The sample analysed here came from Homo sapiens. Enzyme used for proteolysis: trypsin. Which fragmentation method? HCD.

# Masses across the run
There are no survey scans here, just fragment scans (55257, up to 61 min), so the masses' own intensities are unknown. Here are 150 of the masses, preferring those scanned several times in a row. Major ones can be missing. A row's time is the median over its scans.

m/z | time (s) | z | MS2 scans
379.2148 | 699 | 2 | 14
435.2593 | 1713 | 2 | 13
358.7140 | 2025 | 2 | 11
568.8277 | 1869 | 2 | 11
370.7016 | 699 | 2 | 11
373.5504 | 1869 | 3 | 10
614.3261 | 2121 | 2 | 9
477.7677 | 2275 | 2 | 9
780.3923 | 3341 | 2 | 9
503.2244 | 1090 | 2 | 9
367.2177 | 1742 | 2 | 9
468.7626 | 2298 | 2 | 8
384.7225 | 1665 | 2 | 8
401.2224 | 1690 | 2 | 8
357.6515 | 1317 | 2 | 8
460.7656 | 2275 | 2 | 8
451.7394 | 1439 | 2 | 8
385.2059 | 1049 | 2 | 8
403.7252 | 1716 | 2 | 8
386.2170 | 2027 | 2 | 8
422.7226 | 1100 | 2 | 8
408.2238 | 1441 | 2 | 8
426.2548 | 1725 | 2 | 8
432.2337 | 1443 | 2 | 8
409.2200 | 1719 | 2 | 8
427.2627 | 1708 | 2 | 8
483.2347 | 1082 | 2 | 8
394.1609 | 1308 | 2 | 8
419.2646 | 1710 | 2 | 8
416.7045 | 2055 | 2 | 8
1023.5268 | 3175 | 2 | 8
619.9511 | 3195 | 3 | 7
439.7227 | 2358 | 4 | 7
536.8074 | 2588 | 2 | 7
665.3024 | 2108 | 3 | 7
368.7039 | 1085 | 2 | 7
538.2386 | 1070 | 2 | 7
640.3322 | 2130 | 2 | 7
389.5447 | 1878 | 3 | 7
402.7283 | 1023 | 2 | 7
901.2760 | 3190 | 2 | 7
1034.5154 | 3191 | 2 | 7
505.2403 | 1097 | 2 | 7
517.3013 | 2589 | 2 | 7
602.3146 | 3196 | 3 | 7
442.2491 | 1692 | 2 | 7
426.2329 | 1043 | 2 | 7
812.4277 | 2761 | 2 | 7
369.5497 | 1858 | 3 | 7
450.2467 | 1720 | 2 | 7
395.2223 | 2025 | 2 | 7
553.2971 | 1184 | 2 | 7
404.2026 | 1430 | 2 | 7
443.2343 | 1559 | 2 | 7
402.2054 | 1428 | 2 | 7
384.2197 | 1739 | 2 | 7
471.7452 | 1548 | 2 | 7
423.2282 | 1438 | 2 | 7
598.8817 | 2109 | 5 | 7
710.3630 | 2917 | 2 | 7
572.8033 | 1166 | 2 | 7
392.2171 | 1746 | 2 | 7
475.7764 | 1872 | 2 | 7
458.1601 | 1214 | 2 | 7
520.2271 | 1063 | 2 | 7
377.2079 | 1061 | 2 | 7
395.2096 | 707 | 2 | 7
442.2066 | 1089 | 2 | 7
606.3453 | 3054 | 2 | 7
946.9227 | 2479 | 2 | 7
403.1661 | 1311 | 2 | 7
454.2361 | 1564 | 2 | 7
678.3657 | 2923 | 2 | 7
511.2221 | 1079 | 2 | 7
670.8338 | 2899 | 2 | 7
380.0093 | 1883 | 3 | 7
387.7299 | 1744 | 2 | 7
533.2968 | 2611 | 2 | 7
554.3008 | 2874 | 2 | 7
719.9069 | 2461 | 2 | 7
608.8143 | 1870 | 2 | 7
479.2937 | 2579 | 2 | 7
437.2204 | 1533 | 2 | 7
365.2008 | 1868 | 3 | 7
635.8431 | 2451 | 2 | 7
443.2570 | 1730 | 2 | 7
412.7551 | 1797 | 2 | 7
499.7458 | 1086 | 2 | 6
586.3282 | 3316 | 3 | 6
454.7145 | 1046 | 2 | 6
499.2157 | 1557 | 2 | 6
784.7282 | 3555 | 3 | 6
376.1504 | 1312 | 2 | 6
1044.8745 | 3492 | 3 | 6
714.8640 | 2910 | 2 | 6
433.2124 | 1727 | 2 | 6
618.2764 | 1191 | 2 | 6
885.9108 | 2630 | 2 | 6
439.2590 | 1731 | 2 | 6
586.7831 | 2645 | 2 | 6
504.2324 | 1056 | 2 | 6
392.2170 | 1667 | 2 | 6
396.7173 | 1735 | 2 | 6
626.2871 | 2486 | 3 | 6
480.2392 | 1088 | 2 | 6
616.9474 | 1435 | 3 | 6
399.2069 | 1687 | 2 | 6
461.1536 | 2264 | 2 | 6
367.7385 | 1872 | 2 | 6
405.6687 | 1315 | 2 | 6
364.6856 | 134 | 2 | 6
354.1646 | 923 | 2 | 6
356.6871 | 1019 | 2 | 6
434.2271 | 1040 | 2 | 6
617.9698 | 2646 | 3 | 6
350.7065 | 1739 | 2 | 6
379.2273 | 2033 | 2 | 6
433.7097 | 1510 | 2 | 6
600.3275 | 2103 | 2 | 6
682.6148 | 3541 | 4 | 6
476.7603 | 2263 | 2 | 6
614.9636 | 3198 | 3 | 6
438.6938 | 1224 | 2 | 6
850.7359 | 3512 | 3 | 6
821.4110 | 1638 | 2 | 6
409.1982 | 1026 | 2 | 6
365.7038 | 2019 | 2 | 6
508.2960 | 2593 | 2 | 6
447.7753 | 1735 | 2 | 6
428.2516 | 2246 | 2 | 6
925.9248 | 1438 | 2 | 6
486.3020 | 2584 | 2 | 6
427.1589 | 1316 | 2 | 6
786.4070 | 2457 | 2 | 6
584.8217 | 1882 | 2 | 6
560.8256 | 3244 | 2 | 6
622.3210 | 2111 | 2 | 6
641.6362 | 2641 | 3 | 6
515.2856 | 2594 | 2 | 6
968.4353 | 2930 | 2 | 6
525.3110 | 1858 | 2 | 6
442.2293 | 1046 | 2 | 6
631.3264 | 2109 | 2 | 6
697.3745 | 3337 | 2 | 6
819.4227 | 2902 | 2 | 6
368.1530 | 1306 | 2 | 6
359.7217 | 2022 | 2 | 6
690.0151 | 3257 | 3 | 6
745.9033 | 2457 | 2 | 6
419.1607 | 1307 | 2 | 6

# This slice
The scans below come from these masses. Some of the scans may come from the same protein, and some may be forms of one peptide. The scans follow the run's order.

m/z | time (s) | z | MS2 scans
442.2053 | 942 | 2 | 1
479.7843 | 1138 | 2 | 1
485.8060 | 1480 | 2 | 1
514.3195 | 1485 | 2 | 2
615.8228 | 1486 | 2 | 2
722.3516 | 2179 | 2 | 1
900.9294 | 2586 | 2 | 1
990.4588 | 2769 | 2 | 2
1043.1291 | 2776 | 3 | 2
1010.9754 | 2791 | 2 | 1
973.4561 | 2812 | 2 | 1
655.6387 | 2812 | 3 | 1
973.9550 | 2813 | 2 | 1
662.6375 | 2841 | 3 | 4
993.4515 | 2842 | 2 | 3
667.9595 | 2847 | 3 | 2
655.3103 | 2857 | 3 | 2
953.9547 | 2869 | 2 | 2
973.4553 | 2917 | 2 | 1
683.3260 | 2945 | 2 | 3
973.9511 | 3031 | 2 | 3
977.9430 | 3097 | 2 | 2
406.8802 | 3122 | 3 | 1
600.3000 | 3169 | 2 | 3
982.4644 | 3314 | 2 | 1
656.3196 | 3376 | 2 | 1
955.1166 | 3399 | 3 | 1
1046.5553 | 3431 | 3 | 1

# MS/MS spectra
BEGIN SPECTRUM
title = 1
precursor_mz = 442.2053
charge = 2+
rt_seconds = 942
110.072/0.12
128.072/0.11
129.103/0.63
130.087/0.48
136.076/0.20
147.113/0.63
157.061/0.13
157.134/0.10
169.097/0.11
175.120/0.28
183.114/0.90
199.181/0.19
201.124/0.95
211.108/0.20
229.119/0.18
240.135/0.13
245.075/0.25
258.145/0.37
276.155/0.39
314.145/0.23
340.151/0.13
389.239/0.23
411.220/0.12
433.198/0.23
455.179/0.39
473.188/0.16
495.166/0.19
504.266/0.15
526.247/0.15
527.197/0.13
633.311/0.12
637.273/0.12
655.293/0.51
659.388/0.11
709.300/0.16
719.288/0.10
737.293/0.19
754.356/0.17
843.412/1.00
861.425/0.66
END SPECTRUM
Call: EVEDIEK and a sodium ion in place of a proton (+21.982 Da), position not fixed by the fragments
Assignment confidence: 90%
Could also be: -
Ions assigned: 129.103 (y1-H2O), 130.087 (y1-NH3), 147.113 (y1), 201.124 (a2), 211.108 (b2-H2O), 229.119 (b2), 258.145 (y2-H2O), 276.155 (y2), 340.151 (b3-H2O), 389.239 (y3), 433.198 (precursor-H2O(2+)), 495.166 (b4), 526.247 (y4), 637.273 (y5-H2O), 655.293 (y5), 709.300 (a6), 719.288 (b6-H2O), 737.293 (b6), 754.356 (y6)

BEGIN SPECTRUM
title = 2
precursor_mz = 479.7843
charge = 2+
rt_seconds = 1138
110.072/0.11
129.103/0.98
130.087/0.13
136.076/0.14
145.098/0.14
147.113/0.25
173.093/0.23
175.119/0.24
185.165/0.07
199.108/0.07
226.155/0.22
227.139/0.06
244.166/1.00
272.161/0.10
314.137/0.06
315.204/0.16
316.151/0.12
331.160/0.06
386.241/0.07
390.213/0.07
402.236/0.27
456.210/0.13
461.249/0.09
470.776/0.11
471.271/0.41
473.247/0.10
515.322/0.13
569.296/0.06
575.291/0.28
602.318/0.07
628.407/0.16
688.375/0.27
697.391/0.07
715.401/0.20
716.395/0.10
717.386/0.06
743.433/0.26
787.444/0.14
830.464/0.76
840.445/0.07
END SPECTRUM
Call: KSVLTDAPK
Assignment confidence: 75%
Could also be: something unlisted (prob. 25%)
Ions assigned: 129.103 (y1-H2O), 130.087 (y1-NH3), 147.113 (y1), 199.108 (b2-NH3), 226.155 (y2-H2O), 227.139 (y2-NH3), 244.166 (y2), 315.204 (b3), 470.776 (precursor-H2O(2+)), 471.271 (precursor-NH3(2+)), 697.391 (b7-H2O), 715.401 (b7), 743.433 (y7), 830.464 (y8)

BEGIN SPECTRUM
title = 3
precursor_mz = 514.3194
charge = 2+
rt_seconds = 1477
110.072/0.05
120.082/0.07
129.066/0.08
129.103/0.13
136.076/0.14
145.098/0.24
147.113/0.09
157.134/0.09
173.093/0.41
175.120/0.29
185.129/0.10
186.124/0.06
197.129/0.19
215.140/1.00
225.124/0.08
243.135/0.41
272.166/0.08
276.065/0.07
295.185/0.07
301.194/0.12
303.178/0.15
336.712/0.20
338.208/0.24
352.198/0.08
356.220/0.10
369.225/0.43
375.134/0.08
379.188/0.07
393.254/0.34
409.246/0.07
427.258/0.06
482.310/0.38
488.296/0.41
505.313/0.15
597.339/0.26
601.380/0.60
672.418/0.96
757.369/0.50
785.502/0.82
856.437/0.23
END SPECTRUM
Call: EILALK[Carbamidomethyl]QR
Assignment confidence: 90%
Could also be: -
Ions assigned: 157.134 (int(LA-CO)), 175.120 (y1), 185.129 (int(LA)), 215.140 (a2), 225.124 (b2-H2O), 243.135 (b2), 301.194 (y4(2+)), 303.178 (y2), 336.712 (y5(2+)), 338.208 (b3-H2O), 356.220 (b3), 393.254 (y6(2+)), 409.246 (b4-H2O), 427.258 (b4), 488.296 (y3), 505.313 (precursor-H2O(2+)), 601.380 (y4), 672.418 (y5), 785.502 (y6)

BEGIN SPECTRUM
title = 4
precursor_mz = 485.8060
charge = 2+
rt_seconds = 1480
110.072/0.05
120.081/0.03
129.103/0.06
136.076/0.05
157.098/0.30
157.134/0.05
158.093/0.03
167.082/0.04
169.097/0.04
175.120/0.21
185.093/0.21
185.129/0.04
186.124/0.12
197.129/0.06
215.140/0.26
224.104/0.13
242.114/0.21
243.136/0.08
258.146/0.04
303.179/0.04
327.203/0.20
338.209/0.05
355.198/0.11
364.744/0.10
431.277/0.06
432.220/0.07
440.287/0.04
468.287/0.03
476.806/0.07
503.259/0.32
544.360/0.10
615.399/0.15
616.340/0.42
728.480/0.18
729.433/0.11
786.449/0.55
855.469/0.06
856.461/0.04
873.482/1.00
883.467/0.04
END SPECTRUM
Against scan 3, the neutral mass is about 57.03 Da lighter. The peaks in common include that scan's b2, y1 and y2. Shifted by that mass, divided by the ion's charge: scan 3's y3 to 431.277, y4 to 544.360, y5 to 615.399, y6 to 728.480, y6(2+) to 364.744.
Call: EILALKQR
Assignment confidence: 99%
Could also be: -
Ions assigned: 158.093 (y1-NH3), 175.120 (y1), 215.140 (a2), 243.136 (b2), 303.179 (y2), 338.209 (b3-H2O), 364.744 (y6(2+)), 431.277 (y3), 476.806 (precursor-H2O(2+)), 544.360 (y4), 615.399 (y5), 728.480 (y6)

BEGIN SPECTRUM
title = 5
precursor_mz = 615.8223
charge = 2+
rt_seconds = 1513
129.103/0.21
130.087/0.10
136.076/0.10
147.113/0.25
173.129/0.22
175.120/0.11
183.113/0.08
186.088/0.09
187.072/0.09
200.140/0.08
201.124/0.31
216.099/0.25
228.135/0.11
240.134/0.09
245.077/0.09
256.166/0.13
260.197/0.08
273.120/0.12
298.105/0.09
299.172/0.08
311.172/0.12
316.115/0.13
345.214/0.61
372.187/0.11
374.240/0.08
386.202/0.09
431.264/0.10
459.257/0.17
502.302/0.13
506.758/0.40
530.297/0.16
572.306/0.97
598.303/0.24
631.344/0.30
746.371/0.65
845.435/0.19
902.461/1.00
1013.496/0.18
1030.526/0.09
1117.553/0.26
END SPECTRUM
Call: ISQGVDTANPTK
Assignment confidence: 99%
Could also be: -
Ions assigned: 129.103 (y1-H2O), 130.087 (y1-NH3), 147.113 (y1), 173.129 (a2), 183.113 (b2-H2O), 186.088 (int(QG)), 201.124 (b2), 216.099 (int(SQ)), 273.120 (int(SQG)), 311.172 (b3-H2O), 345.214 (y3), 372.187 (int(SQGV)), 386.202 (b4), 459.257 (y4), 506.758 (y10-H2O(2+)), 530.297 (y5), 631.344 (y6), 746.371 (y7), 845.435 (y8), 902.461 (y9), 1013.496 (y10-NH3), 1030.526 (y10), 1117.553 (y11)

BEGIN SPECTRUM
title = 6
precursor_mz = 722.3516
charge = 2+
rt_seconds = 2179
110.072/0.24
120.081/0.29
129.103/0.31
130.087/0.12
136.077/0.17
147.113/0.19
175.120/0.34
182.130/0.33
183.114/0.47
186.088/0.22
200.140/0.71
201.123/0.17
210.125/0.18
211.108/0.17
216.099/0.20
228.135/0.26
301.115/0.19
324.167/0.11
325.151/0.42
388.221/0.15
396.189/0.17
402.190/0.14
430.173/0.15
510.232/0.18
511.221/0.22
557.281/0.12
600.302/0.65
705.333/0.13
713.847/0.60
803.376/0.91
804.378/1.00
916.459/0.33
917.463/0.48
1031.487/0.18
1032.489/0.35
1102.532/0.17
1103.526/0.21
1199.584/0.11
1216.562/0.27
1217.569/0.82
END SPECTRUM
Call: QVNADLPC[Carbamidomethyl]EIER
Assignment confidence: 99%
Could also be: -
Ions assigned: 175.120 (y1), 186.088 (int(NA)), 200.140 (a2), 210.125 (b2-H2O), 211.108 (b2-NH3), 228.135 (b2), 301.115 (int(NAD)), 324.167 (b3-H2O), 325.151 (b3-NH3), 396.189 (b4-NH3), 402.190 (y6(2+)), 510.232 (b5-H2O), 511.221 (b5-NH3), 803.376 (y6), 916.459 (y7), 1031.487 (y8), 1102.532 (y9), 1103.526 (y9 iso1), 1216.562 (y10)

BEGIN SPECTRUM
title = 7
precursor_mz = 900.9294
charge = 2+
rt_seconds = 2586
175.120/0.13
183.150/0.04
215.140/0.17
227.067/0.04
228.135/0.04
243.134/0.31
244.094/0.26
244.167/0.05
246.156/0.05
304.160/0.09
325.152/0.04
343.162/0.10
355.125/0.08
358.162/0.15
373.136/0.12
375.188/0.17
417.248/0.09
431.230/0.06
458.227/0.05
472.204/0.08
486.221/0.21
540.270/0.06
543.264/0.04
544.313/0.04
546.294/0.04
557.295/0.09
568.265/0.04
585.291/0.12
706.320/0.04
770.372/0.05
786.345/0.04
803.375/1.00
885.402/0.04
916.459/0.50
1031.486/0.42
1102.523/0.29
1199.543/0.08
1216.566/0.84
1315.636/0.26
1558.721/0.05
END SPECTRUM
Against scan 6, this peptide measures about 357.16 Da heavier. Recurring here: that scan's y1, y6, y7, y8, y9 and y10. Shifted by that mass: that scan's b2 to 585.291 (b5 here).
Call: LEDQVNADLPC[Carbamidomethyl]EIER
Assignment confidence: 99%
Could also be: -
Ions assigned: 175.120 (y1), 215.140 (a2), 228.135 (int(QV)), 243.134 (b2), 244.094 (int(DQ)), 304.160 (y2), 343.162 (int(DQV)), 355.125 (int(EDQ-H2O)), 358.162 (b3), 373.136 (int(EDQ)), 417.248 (y3), 458.227 (a4), 472.204 (int(EDQV)), 486.221 (b4), 546.294 (y4), 557.295 (a5), 568.265 (b5-NH3), 585.291 (b5), 706.320 (y5), 770.372 (b7), 786.345 (y6-NH3), 803.375 (y6), 885.402 (b8), 916.459 (y7), 1031.486 (y8), 1102.523 (y9), 1199.543 (y10-NH3), 1216.566 (y10), 1315.636 (y11), 1558.721 (y13)

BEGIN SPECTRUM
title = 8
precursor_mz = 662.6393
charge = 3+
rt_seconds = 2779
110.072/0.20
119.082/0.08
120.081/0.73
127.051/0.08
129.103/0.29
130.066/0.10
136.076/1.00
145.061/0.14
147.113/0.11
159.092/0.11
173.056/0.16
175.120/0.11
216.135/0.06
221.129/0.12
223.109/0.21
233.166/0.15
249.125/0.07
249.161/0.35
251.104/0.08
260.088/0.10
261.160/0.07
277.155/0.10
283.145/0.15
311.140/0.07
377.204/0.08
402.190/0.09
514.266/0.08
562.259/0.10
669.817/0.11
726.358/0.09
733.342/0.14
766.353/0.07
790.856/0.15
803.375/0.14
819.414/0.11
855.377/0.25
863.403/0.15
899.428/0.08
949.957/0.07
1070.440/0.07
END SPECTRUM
Call: YLEDQVNADLPC[Carbamidomethyl]EIER and a sodium ion in place of a proton (+21.982 Da), position not fixed by the fragments
Assignment confidence: 40%
Could also be: something unlisted (prob. 60%)
Ions assigned: 136.076 (Imm-Y), 175.120 (y1), 249.161 (a2), 277.155 (b2), 402.190 (y6(2+)), 733.342 (y12(2+)), 790.856 (y13(2+)), 803.375 (y6), 855.377 (y14(2+)), 899.428 (y7-NH3), 1070.440 (b9)

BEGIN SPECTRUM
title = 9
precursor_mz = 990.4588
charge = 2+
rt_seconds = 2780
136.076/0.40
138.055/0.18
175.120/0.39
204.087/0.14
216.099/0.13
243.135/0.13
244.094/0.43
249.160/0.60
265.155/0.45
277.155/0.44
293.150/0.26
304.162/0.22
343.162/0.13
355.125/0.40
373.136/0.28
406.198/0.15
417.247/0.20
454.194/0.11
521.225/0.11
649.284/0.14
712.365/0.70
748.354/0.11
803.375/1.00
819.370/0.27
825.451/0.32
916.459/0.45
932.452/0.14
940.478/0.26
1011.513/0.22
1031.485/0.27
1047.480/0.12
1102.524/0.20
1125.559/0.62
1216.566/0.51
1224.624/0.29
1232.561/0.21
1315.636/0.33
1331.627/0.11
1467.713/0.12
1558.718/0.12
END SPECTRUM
Call: unknown

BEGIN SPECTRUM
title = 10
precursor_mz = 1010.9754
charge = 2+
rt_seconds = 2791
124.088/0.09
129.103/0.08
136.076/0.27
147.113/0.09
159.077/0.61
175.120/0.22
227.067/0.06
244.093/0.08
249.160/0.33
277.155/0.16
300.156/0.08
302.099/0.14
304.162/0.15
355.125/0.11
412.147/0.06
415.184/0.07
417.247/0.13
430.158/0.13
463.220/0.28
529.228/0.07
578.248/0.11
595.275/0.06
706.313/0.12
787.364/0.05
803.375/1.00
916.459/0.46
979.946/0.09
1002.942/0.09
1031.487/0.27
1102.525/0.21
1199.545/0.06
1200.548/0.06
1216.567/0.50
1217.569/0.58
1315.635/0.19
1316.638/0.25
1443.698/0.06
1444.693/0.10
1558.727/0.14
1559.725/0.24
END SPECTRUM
Against scan 7, this peptide measures about 220.09 Da heavier. Recurring here: that scan's y2, y3, y6, y7, y8, y9, y10 and y13. Moved by the same mass: scan 7's b2 to 463.220 (b3 here), b3 to 578.248 (b4 here), b4 to 706.313 (b5 here).
Call: YLE[Carbamidomethyl]DQVNADLPC[Carbamidomethyl]EIER
Assignment confidence: 85%
Could also be: something unlisted (prob. 15%)
Ions assigned: 136.076 (Imm-Y), 175.120 (y1), 244.093 (int(DQ)), 249.160 (a2), 277.155 (b2), 300.156 (int(LE[Carbamidomethyl])), 302.099 (int(E[Carbamidomethyl]D)), 304.162 (y2), 412.147 (int(E[Carbamidomethyl]DQ-H2O)), 415.184 (int(LE[Carbamidomethyl]D)), 417.247 (y3), 430.158 (int(E[Carbamidomethyl]DQ)), 463.220 (b3), 529.228 (int(E[Carbamidomethyl]DQV)), 578.248 (b4), 706.313 (b5), 787.364 (b6-H2O), 803.375 (y6), 916.459 (y7), 1031.487 (y8), 1102.525 (y9), 1199.545 (y10-NH3), 1200.548 (b10-H2O), 1216.567 (y10), 1217.569 (y10 iso1), 1443.698 (y12), 1444.693 (y12 iso1), 1558.727 (y13), 1559.725 (y13 iso1)

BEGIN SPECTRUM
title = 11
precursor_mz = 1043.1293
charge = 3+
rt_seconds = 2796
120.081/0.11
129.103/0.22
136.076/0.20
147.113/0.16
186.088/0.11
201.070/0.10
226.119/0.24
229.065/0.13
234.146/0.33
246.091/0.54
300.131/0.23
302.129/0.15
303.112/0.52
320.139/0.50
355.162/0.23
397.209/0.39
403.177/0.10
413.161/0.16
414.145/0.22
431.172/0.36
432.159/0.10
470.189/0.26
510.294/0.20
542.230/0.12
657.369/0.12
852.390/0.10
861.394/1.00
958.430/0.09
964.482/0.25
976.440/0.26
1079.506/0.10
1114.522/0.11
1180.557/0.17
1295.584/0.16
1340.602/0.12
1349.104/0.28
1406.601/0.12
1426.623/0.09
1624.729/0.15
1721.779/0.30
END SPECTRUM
Call: MNGQPQEN[Deamidated]YKNTPPTMDTDGSYFLYSK
Assignment confidence: 65%
Could also be: MNGQPQ[Deamidated]ENYKNTPPTMDTDGSYFLYSK (prob. 20%); MNGQPQENYKN[Deamidated]TPPTMDTDGSYFLYSK (prob. 10%)
The peaks do not settle the modification site.
Ions assigned, assuming the first: 120.081 (Imm-F), 129.103 (y1-H2O), 136.076 (Imm-Y), 147.113 (y1), 186.088 (int(GQ)), 226.119 (int(QP)), 229.065 (b2-NH3), 234.146 (y2), 246.091 (b2), 300.131 (int(NGQ)), 303.112 (b3), 355.162 (int(PQE)), 397.209 (y3), 403.177 (a4), 413.161 (b4-H2O), 414.145 (b4-NH3), 431.172 (b4), 470.189 (int(PQEN[Deamidated])), 510.294 (y4), 542.230 (int(PPTMD)), 657.369 (y5), 852.390 (y15-H2O(2+)), 861.394 (y15(2+)), 964.482 (y8), 1079.506 (y9), 1114.522 (y19(2+)), 1180.557 (y10), 1295.584 (y11), 1340.602 (y23-NH3(2+)), 1349.104 (y23(2+)), 1406.601 (b12), 1426.623 (y12), 1624.729 (y14), 1721.779 (y15)

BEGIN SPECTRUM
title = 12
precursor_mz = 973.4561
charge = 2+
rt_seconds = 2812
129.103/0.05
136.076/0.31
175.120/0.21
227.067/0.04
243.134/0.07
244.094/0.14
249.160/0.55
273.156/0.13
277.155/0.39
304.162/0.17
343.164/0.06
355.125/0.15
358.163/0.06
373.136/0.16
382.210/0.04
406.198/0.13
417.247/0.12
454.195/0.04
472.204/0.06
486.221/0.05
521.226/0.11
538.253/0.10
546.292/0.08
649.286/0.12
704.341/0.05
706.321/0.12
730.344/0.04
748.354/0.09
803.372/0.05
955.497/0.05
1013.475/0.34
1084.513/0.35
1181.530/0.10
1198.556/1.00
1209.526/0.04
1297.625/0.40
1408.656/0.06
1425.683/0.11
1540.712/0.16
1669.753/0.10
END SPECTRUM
Relative to scan 10, this peptide measures about 75.04 Da lighter. Recurring here: that scan's b2, y1, y2, y3 and y6.
Call: YLEDQVNAD[Dehydrated]LPC[Carbamidomethyl]EIER
Assignment confidence: 90%
Could also be: -
Ions assigned: 136.076 (Imm-Y), 175.120 (y1), 243.134 (int(LE)), 244.094 (int(DQ)), 249.160 (a2), 277.155 (b2), 304.162 (y2), 343.164 (int(DQV)), 355.125 (int(EDQ-H2O)), 358.163 (int(LED)), 373.136 (int(EDQ)), 406.198 (b3), 417.247 (y3), 472.204 (int(EDQV)), 486.221 (int(LEDQ)), 521.226 (b4), 546.292 (y4), 649.286 (b5), 704.341 (y12-H2O(2+)), 706.321 (y5), 730.344 (b6-H2O), 748.354 (b6), 803.372 (y6), 1013.475 (y8), 1084.513 (y9), 1181.530 (y10-NH3), 1198.556 (y10), 1297.625 (y11), 1408.656 (y12-NH3), 1425.683 (y12), 1540.712 (y13), 1669.753 (y14)

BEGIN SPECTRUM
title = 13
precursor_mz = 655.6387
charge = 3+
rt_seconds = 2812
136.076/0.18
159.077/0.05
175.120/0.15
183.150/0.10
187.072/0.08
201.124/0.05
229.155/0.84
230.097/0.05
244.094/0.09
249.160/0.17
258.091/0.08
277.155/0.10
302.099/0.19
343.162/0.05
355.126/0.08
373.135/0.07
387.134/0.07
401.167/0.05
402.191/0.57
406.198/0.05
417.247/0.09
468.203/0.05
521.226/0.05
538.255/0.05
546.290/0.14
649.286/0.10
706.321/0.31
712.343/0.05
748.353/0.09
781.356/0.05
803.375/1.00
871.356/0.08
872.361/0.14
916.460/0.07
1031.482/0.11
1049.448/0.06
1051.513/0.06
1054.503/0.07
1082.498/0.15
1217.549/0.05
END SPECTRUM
Against scan 10, this peptide measures about 56.04 Da lighter. Recurring here: scan 10's b2, y1, y3, y6, y7 and y8.
Call: YLEDQVN[Deamidated]ADLPC[Carbamidomethyl]EIER
Assignment confidence: 95%
Could also be: -
Ions assigned: 136.076 (Imm-Y), 159.077 (int(N[Deamidated]A-CO)), 175.120 (y1), 187.072 (int(N[Deamidated]A)), 230.097 (int(PC[Carbamidomethyl]-CO)), 244.094 (int(DQ)), 249.160 (a2), 258.091 (int(PC[Carbamidomethyl])), 277.155 (b2), 302.099 (int(N[Deamidated]AD)), 343.162 (int(DQV)), 355.126 (int(EDQ-H2O)), 373.135 (int(EDQ)), 387.134 (int(PC[Carbamidomethyl]E)), 401.167 (int(VN[Deamidated]AD)), 402.191 (y6(2+)), 406.198 (b3), 417.247 (y3), 521.226 (b4), 546.290 (y4), 649.286 (b5), 706.321 (y5), 748.353 (b6), 803.375 (y6), 916.460 (y7), 1031.482 (y8), 1049.448 (b9), 1217.549 (y10)

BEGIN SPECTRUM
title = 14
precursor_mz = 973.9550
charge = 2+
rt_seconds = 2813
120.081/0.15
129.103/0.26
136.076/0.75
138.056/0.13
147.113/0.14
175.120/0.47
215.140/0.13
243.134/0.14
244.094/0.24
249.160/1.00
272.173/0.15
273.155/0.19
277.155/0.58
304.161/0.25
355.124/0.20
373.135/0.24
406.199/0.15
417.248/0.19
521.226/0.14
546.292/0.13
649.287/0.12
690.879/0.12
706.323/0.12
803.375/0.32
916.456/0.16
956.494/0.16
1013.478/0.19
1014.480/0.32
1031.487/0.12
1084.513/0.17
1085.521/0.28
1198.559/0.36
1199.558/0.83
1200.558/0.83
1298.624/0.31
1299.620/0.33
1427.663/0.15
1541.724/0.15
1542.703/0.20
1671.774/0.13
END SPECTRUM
Call: YLEDQVN[Ammonia-loss]ADLPC[Carbamidomethyl]EIER
Assignment confidence: 40%
Could also be: something unlisted (prob. 60%)
Ions assigned: 136.076 (Imm-Y), 175.120 (y1), 215.140 (int(LE-CO)), 243.134 (int(LE)), 244.094 (int(DQ)), 249.160 (a2), 277.155 (b2), 304.161 (y2), 355.124 (int(EDQ-H2O)), 373.135 (int(EDQ)), 406.199 (b3), 417.248 (y3), 521.226 (b4), 546.292 (y4), 649.287 (b5), 706.323 (y5), 803.375 (y6), 916.456 (y7), 1013.478 (y8-H2O), 1031.487 (y8), 1084.513 (y9-H2O), 1298.624 (y11), 1299.620 (y11 iso1)

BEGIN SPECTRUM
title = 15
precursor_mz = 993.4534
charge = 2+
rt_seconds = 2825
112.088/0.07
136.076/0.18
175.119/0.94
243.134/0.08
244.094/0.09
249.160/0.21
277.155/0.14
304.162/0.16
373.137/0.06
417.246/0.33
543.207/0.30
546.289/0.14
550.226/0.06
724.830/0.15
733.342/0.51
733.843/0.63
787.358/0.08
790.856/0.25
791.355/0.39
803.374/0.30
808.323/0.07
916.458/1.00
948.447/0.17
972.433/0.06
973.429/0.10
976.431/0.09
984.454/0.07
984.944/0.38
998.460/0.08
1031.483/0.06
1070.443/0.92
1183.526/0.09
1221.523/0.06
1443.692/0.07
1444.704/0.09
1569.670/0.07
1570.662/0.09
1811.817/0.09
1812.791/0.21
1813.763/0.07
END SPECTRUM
Relative to scan 10, the neutral mass is about 35.04 Da lighter. Recurring here: scan 10's b2, y1, y2, y3, y6, y7, y8 and y12. Moved by the same mass: that scan's b4 to 543.207.
Call: YLEDQVNADLPC[Carbamidomethyl]EIER, carrying a sodium ion in place of a proton (+21.982 Da) at an undetermined site
Assignment confidence: 90%
Could also be: -
Ions assigned: 112.088 (Imm-R-NH3), 136.076 (Imm-Y), 175.119 (y1), 243.134 (int(LE)), 249.160 (a2), 277.155 (b2), 304.162 (y2), 417.246 (y3), 543.207 (b4), 546.289 (y4), 790.856 (y13(2+)), 791.355 (y13(2+) iso1), 803.374 (y6), 916.458 (y7), 984.454 (precursor-H2O(2+)), 984.944 (precursor-NH3(2+)), 1031.483 (y8), 1070.443 (b9), 1183.526 (b10), 1443.692 (y12), 1444.704 (y12 iso1)

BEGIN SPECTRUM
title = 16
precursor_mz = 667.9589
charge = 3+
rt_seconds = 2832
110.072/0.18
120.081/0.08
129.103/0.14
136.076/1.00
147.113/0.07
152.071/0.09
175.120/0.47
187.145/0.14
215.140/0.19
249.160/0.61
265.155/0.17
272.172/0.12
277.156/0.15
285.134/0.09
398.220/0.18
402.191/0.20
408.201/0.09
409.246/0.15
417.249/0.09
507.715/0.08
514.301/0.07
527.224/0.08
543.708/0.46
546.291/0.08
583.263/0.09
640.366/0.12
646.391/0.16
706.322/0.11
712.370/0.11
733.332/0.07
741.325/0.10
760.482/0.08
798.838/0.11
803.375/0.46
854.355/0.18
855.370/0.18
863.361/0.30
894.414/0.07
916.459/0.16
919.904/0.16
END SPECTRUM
Against scan 10, the neutral mass is about 19.08 Da lighter. Shared peaks include scan 10's b2, y1, y3, y6 and y7.
Call: YLEDQVNADLPC[Carbamidomethyl]EIER, carrying a calcium ion in place of two protons (+37.947 Da) at an undetermined site
Assignment confidence: 90%
Could also be: -
Ions assigned: 136.076 (Imm-Y), 175.120 (y1), 249.160 (a2), 277.156 (b2), 402.191 (y6(2+)), 417.249 (y3), 546.291 (y4), 706.322 (y5), 741.325 (y12(2+)), 798.838 (y13(2+)), 803.375 (y6), 854.355 (y14-H2O(2+)), 863.361 (y14(2+)), 916.459 (y7), 919.904 (y15(2+))

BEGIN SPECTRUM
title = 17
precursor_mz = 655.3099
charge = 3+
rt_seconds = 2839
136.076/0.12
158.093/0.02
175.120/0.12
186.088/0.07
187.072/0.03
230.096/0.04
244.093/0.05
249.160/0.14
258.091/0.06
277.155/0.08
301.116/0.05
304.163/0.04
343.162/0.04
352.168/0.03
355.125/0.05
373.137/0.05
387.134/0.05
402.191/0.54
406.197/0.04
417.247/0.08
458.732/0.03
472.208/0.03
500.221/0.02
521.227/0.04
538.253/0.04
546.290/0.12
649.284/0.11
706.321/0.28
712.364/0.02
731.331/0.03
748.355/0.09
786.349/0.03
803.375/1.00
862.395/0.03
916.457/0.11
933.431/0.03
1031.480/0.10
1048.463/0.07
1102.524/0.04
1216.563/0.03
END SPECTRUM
Compared with scan 10, the neutral mass is about 57.03 Da lighter. Shared peaks include scan 10's y1, y2, y3, y6, y7, y8, y9 and y10. Shifted by that mass: scan 10's b3 to 406.197, b4 to 521.227, b5 to 649.284.
Call: YLEDQVNADLPC[Carbamidomethyl]EIER
Assignment confidence: 99%
Could also be: -
Ions assigned: 136.076 (Imm-Y), 158.093 (y1-NH3), 175.120 (y1), 186.088 (int(NA)), 187.072 (int(AD)), 230.096 (int(PC[Carbamidomethyl]-CO)), 244.093 (int(DQ)), 249.160 (a2), 258.091 (int(PC[Carbamidomethyl])), 277.155 (b2), 301.116 (int(NAD)), 304.163 (y2), 343.162 (int(DQV)), 355.125 (int(EDQ-H2O)), 373.137 (int(EDQ)), 387.134 (int(PC[Carbamidomethyl]E)), 402.191 (y6(2+)), 406.197 (b3), 417.247 (y3), 458.732 (y7(2+)), 472.208 (int(EDQV)), 500.221 (int(LPC[Carbamidomethyl]E)), 521.227 (b4), 546.290 (y4), 649.284 (b5), 706.321 (y5), 731.331 (b6-NH3), 748.355 (b6), 786.349 (y6-NH3), 803.375 (y6), 862.395 (b7), 916.457 (y7), 933.431 (b8), 1031.480 (y8), 1048.463 (b9), 1102.524 (y9), 1216.563 (y10)

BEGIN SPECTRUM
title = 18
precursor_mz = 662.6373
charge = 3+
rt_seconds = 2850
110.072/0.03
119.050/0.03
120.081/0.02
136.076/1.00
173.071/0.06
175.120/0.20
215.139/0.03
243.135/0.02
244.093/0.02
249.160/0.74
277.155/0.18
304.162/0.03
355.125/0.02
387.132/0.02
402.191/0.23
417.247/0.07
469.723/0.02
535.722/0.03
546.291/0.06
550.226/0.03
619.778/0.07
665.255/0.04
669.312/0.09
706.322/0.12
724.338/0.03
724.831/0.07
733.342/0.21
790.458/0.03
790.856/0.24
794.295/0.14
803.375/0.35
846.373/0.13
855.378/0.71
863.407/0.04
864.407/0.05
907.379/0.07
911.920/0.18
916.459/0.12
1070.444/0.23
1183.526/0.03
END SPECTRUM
Same neutral mass as scan 15, in a different charge state and at about the same time. A modification may sit on another residue here, which would move the fragments between the two sites. Shared peaks include scan 15's b10, y1, y2, y3, y4, y6, y7 and y13(2+).
Call: YLEDQVNADLPC[Carbamidomethyl]EIER with a sodium ion in place of a proton (+21.982 Da); the site is not settled
Assignment confidence: 90%
Could also be: -
Ions assigned: 136.076 (Imm-Y), 175.120 (y1), 215.139 (int(LE-CO)), 243.135 (int(LE)), 244.093 (int(DQ)), 249.160 (a2), 277.155 (b2), 304.162 (y2), 387.132 (int(PC[Carbamidomethyl]E)), 402.191 (y6(2+)), 417.247 (y3), 546.291 (y4), 619.778 (y10(2+)), 669.312 (y11(2+)), 706.322 (y5), 724.338 (y12-H2O(2+)), 724.831 (y12-NH3(2+)), 733.342 (y12(2+)), 790.856 (y13(2+)), 803.375 (y6), 846.373 (y14-H2O(2+)), 855.378 (y14(2+)), 911.920 (y15(2+)), 916.459 (y7), 1070.444 (b9), 1183.526 (b10)

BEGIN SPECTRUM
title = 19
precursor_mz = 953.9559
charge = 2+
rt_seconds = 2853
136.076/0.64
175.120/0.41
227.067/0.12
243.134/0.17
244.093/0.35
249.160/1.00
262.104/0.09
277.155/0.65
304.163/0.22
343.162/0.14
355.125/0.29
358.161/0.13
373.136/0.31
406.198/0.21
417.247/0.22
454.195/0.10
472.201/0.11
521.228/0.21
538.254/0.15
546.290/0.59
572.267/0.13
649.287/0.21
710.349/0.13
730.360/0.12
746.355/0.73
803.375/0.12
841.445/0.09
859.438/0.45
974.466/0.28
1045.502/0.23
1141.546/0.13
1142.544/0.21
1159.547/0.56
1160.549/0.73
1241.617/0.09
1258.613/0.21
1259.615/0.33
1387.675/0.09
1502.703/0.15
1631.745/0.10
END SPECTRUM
Compared with scan 17, this peptide measures about 57.01 Da lighter. The peaks in common include scan 17's b2, b3, b4, b5, y1, y2, y3 and y4. Shifted by that mass: that scan's y6 to 746.355, y7 to 859.438, y8 to 974.466, y9 to 1045.502, y10 to 1159.547.
Call: YLEDQVNADLPCEIER
Assignment confidence: 90%
Could also be: -
Ions assigned: 136.076 (Imm-Y), 175.120 (y1), 243.134 (int(LE)), 244.093 (int(DQ)), 249.160 (a2), 277.155 (b2), 304.163 (y2), 343.162 (int(DQV)), 355.125 (int(EDQ-H2O)), 358.161 (int(LED)), 373.136 (int(EDQ)), 406.198 (b3), 417.247 (y3), 521.228 (b4), 546.290 (y4), 649.287 (b5), 746.355 (y6), 859.438 (y7), 974.466 (y8), 1045.502 (y9), 1141.546 (y10-H2O), 1159.547 (y10), 1160.549 (y10 iso1)

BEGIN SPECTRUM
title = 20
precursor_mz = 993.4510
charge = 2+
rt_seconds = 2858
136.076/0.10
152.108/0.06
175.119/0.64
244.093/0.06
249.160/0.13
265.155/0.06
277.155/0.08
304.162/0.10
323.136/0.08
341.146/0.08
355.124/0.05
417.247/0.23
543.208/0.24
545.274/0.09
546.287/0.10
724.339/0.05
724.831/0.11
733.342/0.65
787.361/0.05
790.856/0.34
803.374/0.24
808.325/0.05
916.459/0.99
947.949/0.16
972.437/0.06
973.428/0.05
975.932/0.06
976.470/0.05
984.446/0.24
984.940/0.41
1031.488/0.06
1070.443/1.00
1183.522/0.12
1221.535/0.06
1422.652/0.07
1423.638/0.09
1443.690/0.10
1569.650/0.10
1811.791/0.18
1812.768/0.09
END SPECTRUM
Same neutral mass as scan 18, at another charge and at about the same time. A modification may sit on another residue here, which would move the fragments between the two sites. The peaks in common include that scan's b10, y1, y2, y3, y4, y6, y7 and y13(2+).
Call: YLEDQVNADLPC[Carbamidomethyl]EIER with a sodium ion in place of a proton (+21.982 Da) (unlocalised)
Assignment confidence: 90%
Could also be: -
Ions assigned: 136.076 (Imm-Y), 175.119 (y1), 249.160 (a2), 277.155 (b2), 304.162 (y2), 417.247 (y3), 543.208 (b4), 546.287 (y4), 790.856 (y13(2+)), 803.374 (y6), 916.459 (y7), 984.446 (precursor-H2O(2+)), 984.940 (precursor-NH3(2+)), 1031.488 (y8), 1070.443 (b9), 1183.522 (b10), 1443.690 (y12), 1569.650 (b13), 1811.791 (b15)

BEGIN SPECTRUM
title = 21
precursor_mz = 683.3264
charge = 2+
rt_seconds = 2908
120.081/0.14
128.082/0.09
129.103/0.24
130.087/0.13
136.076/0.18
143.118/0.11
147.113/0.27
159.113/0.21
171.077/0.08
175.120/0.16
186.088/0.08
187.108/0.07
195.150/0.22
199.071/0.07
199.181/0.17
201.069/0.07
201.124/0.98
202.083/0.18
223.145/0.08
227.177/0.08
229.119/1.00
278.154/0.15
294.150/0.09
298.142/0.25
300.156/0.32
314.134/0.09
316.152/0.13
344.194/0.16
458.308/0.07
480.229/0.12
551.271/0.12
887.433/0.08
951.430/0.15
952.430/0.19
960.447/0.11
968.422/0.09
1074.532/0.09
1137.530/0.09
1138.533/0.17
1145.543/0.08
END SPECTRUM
Call: none found

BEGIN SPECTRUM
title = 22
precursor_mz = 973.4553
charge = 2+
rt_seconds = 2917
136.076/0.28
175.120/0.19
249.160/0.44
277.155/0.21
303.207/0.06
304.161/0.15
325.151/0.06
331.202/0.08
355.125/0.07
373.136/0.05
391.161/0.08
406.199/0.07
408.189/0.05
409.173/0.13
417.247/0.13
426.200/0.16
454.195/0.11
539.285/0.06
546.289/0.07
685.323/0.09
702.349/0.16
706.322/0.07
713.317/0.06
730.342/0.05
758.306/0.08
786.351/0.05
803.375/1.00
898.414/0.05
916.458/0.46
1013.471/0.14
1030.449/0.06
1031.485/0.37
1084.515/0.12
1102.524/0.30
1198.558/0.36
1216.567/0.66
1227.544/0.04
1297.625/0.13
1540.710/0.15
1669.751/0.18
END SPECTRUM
Call: unknown

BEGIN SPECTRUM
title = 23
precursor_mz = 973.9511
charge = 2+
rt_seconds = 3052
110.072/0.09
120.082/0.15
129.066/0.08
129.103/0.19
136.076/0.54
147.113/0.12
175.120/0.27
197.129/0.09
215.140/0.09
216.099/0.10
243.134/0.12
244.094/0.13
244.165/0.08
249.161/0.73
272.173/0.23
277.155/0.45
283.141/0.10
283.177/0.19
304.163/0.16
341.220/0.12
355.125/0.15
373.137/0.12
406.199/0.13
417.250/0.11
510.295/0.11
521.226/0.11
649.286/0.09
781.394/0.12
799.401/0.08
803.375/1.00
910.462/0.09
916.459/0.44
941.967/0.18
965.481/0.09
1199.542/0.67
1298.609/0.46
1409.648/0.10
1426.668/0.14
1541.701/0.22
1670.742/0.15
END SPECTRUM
Compared with scan 17, the neutral mass is about 17.02 Da lighter. Shared peaks include that scan's b3, b4, b5, y1, y2, y3, y6 and y7. Shifted by that mass: scan 17's y10 to 1199.542.
Call: YLEDQVN[Ammonia-loss]ADLPC[Carbamidomethyl]EIER
Assignment confidence: 70%
Could also be: something unlisted (prob. 30%)
Ions assigned: 136.076 (Imm-Y), 175.120 (y1), 215.140 (int(LE-CO)), 216.099 (int(DQ-CO)), 243.134 (int(LE)), 244.094 (int(DQ)), 249.161 (a2), 277.155 (b2), 304.163 (y2), 355.125 (int(EDQ-H2O)), 373.137 (int(EDQ)), 406.199 (b3), 417.250 (y3), 521.226 (b4), 649.286 (b5), 803.375 (y6), 916.459 (y7), 1199.542 (y10), 1298.609 (y11), 1409.648 (y12-NH3), 1426.668 (y12), 1541.701 (y13), 1670.742 (y14)

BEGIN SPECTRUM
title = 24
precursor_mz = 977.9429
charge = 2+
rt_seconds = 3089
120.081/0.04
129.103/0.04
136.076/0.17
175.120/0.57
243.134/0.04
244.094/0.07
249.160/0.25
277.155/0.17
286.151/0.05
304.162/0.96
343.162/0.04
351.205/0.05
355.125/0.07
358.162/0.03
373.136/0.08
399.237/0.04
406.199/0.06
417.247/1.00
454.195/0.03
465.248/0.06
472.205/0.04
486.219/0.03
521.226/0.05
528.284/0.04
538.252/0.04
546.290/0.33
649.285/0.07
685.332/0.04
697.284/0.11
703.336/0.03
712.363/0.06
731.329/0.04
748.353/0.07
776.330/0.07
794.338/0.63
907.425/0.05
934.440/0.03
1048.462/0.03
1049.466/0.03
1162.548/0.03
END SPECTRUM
Relative to scan 17, this peptide measures about 9.04 Da lighter. Recurring here: that scan's b4, b5, b6, b9, y1, y2, y3 and y4. Shifted by that mass: that scan's y5 to 697.284, y6 to 794.338, y7 to 907.425.
Call: YLEDQVNADLPC[Trioxidation]EIER
Assignment confidence: 90%
Could also be: -
Ions assigned: 136.076 (Imm-Y), 175.120 (y1), 243.134 (int(LE)), 244.094 (int(DQ)), 249.160 (a2), 277.155 (b2), 286.151 (y2-H2O), 304.162 (y2), 343.162 (int(DQV)), 355.125 (int(EDQ-H2O)), 358.162 (int(LED)), 373.136 (int(EDQ)), 399.237 (y3-H2O), 406.199 (b3), 417.247 (y3), 472.205 (int(EDQV)), 486.219 (int(LEDQ)), 521.226 (b4), 528.284 (y4-H2O), 546.290 (y4), 649.285 (b5), 697.284 (y5), 731.329 (b6-NH3), 748.353 (b6), 776.330 (y6-H2O), 794.338 (y6), 907.425 (y7), 1048.462 (b9), 1049.466 (b9 iso1)

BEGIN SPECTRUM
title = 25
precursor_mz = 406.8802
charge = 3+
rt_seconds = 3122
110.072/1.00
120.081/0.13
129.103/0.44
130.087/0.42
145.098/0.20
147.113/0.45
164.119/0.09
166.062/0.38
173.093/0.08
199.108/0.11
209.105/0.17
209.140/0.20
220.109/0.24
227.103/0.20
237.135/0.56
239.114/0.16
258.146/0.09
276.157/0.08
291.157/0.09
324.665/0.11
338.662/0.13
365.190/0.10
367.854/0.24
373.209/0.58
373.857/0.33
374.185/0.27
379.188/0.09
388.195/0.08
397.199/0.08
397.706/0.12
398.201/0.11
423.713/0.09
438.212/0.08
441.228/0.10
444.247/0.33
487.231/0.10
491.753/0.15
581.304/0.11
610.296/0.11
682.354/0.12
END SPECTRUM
Call: VHTAQTHAPEK
Assignment confidence: 99%
Could also be: -
Ions assigned: 110.072 (Imm-H), 129.103 (y1-H2O), 130.087 (y1-NH3), 145.098 (int(TA-CO)), 147.113 (y1), 173.093 (int(TA)), 199.108 (int(PE-CO)), 209.105 (int(HA)), 209.140 (a2), 227.103 (int(PE)), 237.135 (b2), 239.114 (int(HT)), 258.146 (y2-H2O), 276.157 (y2), 291.157 (y5(2+)), 373.209 (y3), 373.857 (y10(3+)), 379.188 (b7-H2O(2+)), 388.195 (b7(2+)), 397.199 (y7-NH3(2+)), 423.713 (b8(2+)), 438.212 (int(HTAQ)), 441.228 (y8(2+)), 444.247 (y4), 491.753 (y9(2+)), 581.304 (y5), 682.354 (y6)

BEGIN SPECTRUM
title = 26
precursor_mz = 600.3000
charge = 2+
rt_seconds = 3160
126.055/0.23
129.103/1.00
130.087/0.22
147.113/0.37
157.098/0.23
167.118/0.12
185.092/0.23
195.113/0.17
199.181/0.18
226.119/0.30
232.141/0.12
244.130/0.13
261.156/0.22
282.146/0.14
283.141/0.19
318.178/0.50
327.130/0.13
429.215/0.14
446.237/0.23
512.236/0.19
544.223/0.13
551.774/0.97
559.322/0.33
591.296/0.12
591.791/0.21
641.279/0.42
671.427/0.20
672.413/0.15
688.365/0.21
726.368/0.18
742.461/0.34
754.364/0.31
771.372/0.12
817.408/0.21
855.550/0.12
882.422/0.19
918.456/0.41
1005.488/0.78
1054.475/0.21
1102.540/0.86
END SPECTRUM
Call: PPSTEELQGNK
Assignment confidence: 99%
Could also be: -
Ions assigned: 129.103 (y1-H2O), 130.087 (y1-NH3), 147.113 (y1), 157.098 (int(PS-CO)), 167.118 (a2), 185.092 (int(PS)), 195.113 (b2), 244.130 (y2-NH3), 261.156 (y2), 282.146 (b3), 318.178 (y3), 429.215 (y4-NH3), 446.237 (y4), 512.236 (b5), 544.223 (int(PSTEE)), 551.774 (y10(2+)), 559.322 (y5), 591.296 (precursor-H2O(2+)), 591.791 (precursor-NH3(2+)), 641.279 (b6), 688.365 (y6), 726.368 (a7), 754.364 (b7), 817.408 (y7), 882.422 (b8), 918.456 (y8), 1005.488 (y9), 1102.540 (y10)

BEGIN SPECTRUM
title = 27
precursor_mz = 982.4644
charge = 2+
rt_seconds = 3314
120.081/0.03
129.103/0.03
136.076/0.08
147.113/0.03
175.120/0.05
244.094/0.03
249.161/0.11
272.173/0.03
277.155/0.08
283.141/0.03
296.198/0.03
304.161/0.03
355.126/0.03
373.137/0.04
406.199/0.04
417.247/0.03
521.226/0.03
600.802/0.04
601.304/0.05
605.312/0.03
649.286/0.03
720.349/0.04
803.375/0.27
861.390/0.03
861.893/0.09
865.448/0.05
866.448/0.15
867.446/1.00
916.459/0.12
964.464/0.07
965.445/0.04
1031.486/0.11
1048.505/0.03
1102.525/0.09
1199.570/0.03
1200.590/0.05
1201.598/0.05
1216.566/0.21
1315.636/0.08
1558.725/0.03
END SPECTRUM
Same neutral mass as scan 17, at another charge, but 8 min later. Recurring here: scan 17's y1, y2, y3, y6, y7, y8, y9 and y10.
Call: YLEDQVNADLPC[Carbamidomethyl]EIER
Assignment confidence: 99%
Could also be: -
Ions assigned: 136.076 (Imm-Y), 175.120 (y1), 244.094 (int(DQ)), 249.161 (a2), 277.155 (b2), 304.161 (y2), 355.126 (int(EDQ-H2O)), 373.137 (int(EDQ)), 406.199 (b3), 417.247 (y3), 521.226 (b4), 649.286 (b5), 803.375 (y6), 916.459 (y7), 1031.486 (y8), 1102.525 (y9), 1216.566 (y10), 1315.636 (y11), 1558.725 (y13)

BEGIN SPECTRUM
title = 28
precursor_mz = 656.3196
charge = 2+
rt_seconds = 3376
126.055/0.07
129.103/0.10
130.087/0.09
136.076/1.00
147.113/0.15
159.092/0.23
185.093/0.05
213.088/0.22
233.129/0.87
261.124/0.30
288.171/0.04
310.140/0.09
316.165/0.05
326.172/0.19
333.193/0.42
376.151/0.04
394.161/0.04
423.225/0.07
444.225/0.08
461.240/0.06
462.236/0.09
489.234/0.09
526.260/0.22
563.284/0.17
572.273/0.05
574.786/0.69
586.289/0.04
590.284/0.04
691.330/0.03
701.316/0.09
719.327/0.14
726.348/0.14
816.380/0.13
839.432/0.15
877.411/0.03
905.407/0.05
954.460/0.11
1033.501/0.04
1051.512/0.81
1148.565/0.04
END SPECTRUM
Call: YPPDIYTEWK
Assignment confidence: 99%
Could also be: -
Ions assigned: 129.103 (y1-H2O), 130.087 (y1-NH3), 136.076 (Imm-Y), 147.113 (y1), 159.092 (Imm-W), 185.093 (int(PD-CO)), 213.088 (int(PD)), 233.129 (a2), 261.124 (b2), 310.140 (int(PPD)), 316.165 (y2-NH3), 326.172 (int(PDI)), 333.193 (y2), 376.151 (int(YTE-H2O)), 394.161 (int(YTE)), 423.225 (int(PPDI)), 444.225 (y3-H2O), 462.236 (y3), 489.234 (int(PDIY)), 526.260 (y8(2+)), 563.284 (y4), 574.786 (y9(2+)), 586.289 (b5), 590.284 (int(PDIYT)), 719.327 (int(PDIYTE)), 726.348 (y5), 839.432 (y6), 954.460 (y7), 1033.501 (y8-H2O), 1051.512 (y8), 1148.565 (y9)

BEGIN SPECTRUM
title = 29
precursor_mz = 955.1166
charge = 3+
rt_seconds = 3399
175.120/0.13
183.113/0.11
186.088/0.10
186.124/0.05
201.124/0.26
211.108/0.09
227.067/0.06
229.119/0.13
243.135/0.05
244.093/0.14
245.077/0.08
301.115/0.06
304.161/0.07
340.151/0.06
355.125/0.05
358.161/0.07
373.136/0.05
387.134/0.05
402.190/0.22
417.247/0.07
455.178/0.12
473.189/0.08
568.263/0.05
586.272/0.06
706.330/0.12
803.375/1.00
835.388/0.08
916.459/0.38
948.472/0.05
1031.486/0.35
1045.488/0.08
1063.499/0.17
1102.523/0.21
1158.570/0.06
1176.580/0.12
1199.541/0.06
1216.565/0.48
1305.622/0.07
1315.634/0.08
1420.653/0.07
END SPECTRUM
Against scan 10, this peptide measures about 842.39 Da heavier. Recurring here: that scan's y1, y2, y3, y6, y7, y8, y9 and y10. Shifted by that mass: that scan's b3 to 1305.622 (b10 here), b4 to 1420.653 (b11 here).
Call: EVEDIEK[Carbamidomethyl]YLEDQVNADLPC[Carbamidomethyl]EIER
Assignment confidence: 60%
Could also be: EVEDIE[Carbamidomethyl]KYLEDQVNADLPC[Carbamidomethyl]EIER (prob. 10%); something unlisted (prob. 30%)
The peaks do not settle the modification site.
Ions assigned, assuming the first: 175.120 (y1), 186.088 (int(NA)), 201.124 (a2), 211.108 (b2-H2O), 227.067 (int(ED-H2O)), 229.119 (b2), 243.135 (int(IE)), 244.093 (int(DQ)), 245.077 (int(ED)), 301.115 (int(NAD)), 304.161 (y2), 340.151 (b3-H2O), 355.125 (int(EDQ-H2O)), 358.161 (b3), 373.136 (int(EDQ)), 387.134 (int(PC[Carbamidomethyl]E)), 402.190 (y6(2+)), 417.247 (y3), 455.178 (b4-H2O), 473.189 (b4), 568.263 (b5-H2O), 586.272 (b5), 803.375 (y6), 835.388 (y14-H2O(2+)), 916.459 (y7), 1031.486 (y8), 1045.488 (b8-H2O), 1063.499 (b8), 1102.523 (y9), 1158.570 (b9-H2O), 1176.580 (b9), 1199.541 (y10-NH3), 1216.565 (y10), 1305.622 (b10), 1315.634 (y11), 1420.653 (b11)

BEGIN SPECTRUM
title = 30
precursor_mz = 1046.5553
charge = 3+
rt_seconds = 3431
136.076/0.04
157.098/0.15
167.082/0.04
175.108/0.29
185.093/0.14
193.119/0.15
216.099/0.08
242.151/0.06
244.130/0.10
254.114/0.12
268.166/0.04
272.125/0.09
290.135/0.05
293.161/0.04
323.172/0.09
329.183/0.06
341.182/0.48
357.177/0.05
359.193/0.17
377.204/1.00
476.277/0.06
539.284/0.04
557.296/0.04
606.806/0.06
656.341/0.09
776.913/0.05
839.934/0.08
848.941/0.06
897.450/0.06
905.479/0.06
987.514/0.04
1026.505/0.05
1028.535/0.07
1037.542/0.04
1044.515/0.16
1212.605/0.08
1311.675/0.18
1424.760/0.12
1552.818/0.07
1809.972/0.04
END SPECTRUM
Call: SLIEPVNQSIVVSGESGAGKTWTSRC[Carbamidomethyl]LMK picked at isotope +3
Assignment confidence: 40%
Could also be: something unlisted (prob. 60%)
Ions assigned: 1552.818 (b15)

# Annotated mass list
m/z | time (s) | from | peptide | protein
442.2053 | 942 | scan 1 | EVEDIEK with a sodium ion in place of a proton (+21.982 Da); the site is not settled | PCK1
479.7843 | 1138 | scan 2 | KSVLTDAPK (uncertain) | -
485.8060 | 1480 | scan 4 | EILALKQR | PCK1
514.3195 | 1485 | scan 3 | EILALK[Carbamidomethyl]QR | PCK1
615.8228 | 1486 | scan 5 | ISQGVDTANPTK | -
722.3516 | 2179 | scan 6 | QVNADLPC[Carbamidomethyl]EIER | PCK1
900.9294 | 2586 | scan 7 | LEDQVNADLPC[Carbamidomethyl]EIER | PCK1
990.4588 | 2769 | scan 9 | unassigned | -
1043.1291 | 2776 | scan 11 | MNGQPQEN[Deamidated]YKNTPPTMDTDGSYFLYSK (site uncertain) | -
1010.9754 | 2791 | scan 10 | YLE[Carbamidomethyl]DQVNADLPC[Carbamidomethyl]EIER | PCK1
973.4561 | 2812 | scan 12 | YLEDQVNAD[Dehydrated]LPC[Carbamidomethyl]EIER | PCK1
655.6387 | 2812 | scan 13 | YLEDQVN[Deamidated]ADLPC[Carbamidomethyl]EIER | PCK1
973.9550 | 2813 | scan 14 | YLEDQVN[Ammonia-loss]ADLPC[Carbamidomethyl]EIER (only a guess) | PCK1, if the peptide is right
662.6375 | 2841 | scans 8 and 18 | YLEDQVNADLPC[Carbamidomethyl]EIER, carrying a sodium ion in place of a proton (+21.982 Da) at an undetermined site | PCK1
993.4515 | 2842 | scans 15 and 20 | YLEDQVNADLPC[Carbamidomethyl]EIER with a sodium ion in place of a proton (+21.982 Da) (unlocalised) | PCK1
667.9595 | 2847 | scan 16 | YLEDQVNADLPC[Carbamidomethyl]EIER, carrying a calcium ion in place of two protons (+37.947 Da) at an undetermined site | PCK1
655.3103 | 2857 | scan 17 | YLEDQVNADLPC[Carbamidomethyl]EIER | PCK1
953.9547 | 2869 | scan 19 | YLEDQVNADLPCEIER | PCK1
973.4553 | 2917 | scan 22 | unassigned | -
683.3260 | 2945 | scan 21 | unassigned | -
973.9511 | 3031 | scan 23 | YLEDQVN[Ammonia-loss]ADLPC[Carbamidomethyl]EIER (uncertain) | PCK1, if the peptide is right
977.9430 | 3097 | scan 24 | YLEDQVNADLPC[Trioxidation]EIER | PCK1
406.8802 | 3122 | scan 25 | VHTAQTHAPEK | -
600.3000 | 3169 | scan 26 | PPSTEELQGNK | -
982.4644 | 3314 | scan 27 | YLEDQVNADLPC[Carbamidomethyl]EIER | PCK1
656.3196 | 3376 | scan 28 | YPPDIYTEWK | -
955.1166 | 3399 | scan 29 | EVEDIEK[Carbamidomethyl]YLEDQVNADLPC[Carbamidomethyl]EIER (uncertain) | PCK1, if the peptide is right
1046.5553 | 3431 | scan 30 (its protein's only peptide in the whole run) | SLIEPVNQSIVVSGESGAGKTWTSRC[Carbamidomethyl]LMK picked at isotope +3 (only a guess) | MYO19, if the peptide is right (rests on one peptide)

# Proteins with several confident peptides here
- Scans 1, 3, 4, 6, 7, 10, 12, 13, 15, 16, 17, 18, 19, 20, 24 and 27: 5 peptides of Phosphoenolpyruvate carboxykinase, cytosolic [GTP] (PCK1, P35558). These scans cover residues 588-618 of its 622 residues. Scans 8, 14, 23 and 29 may belong here too.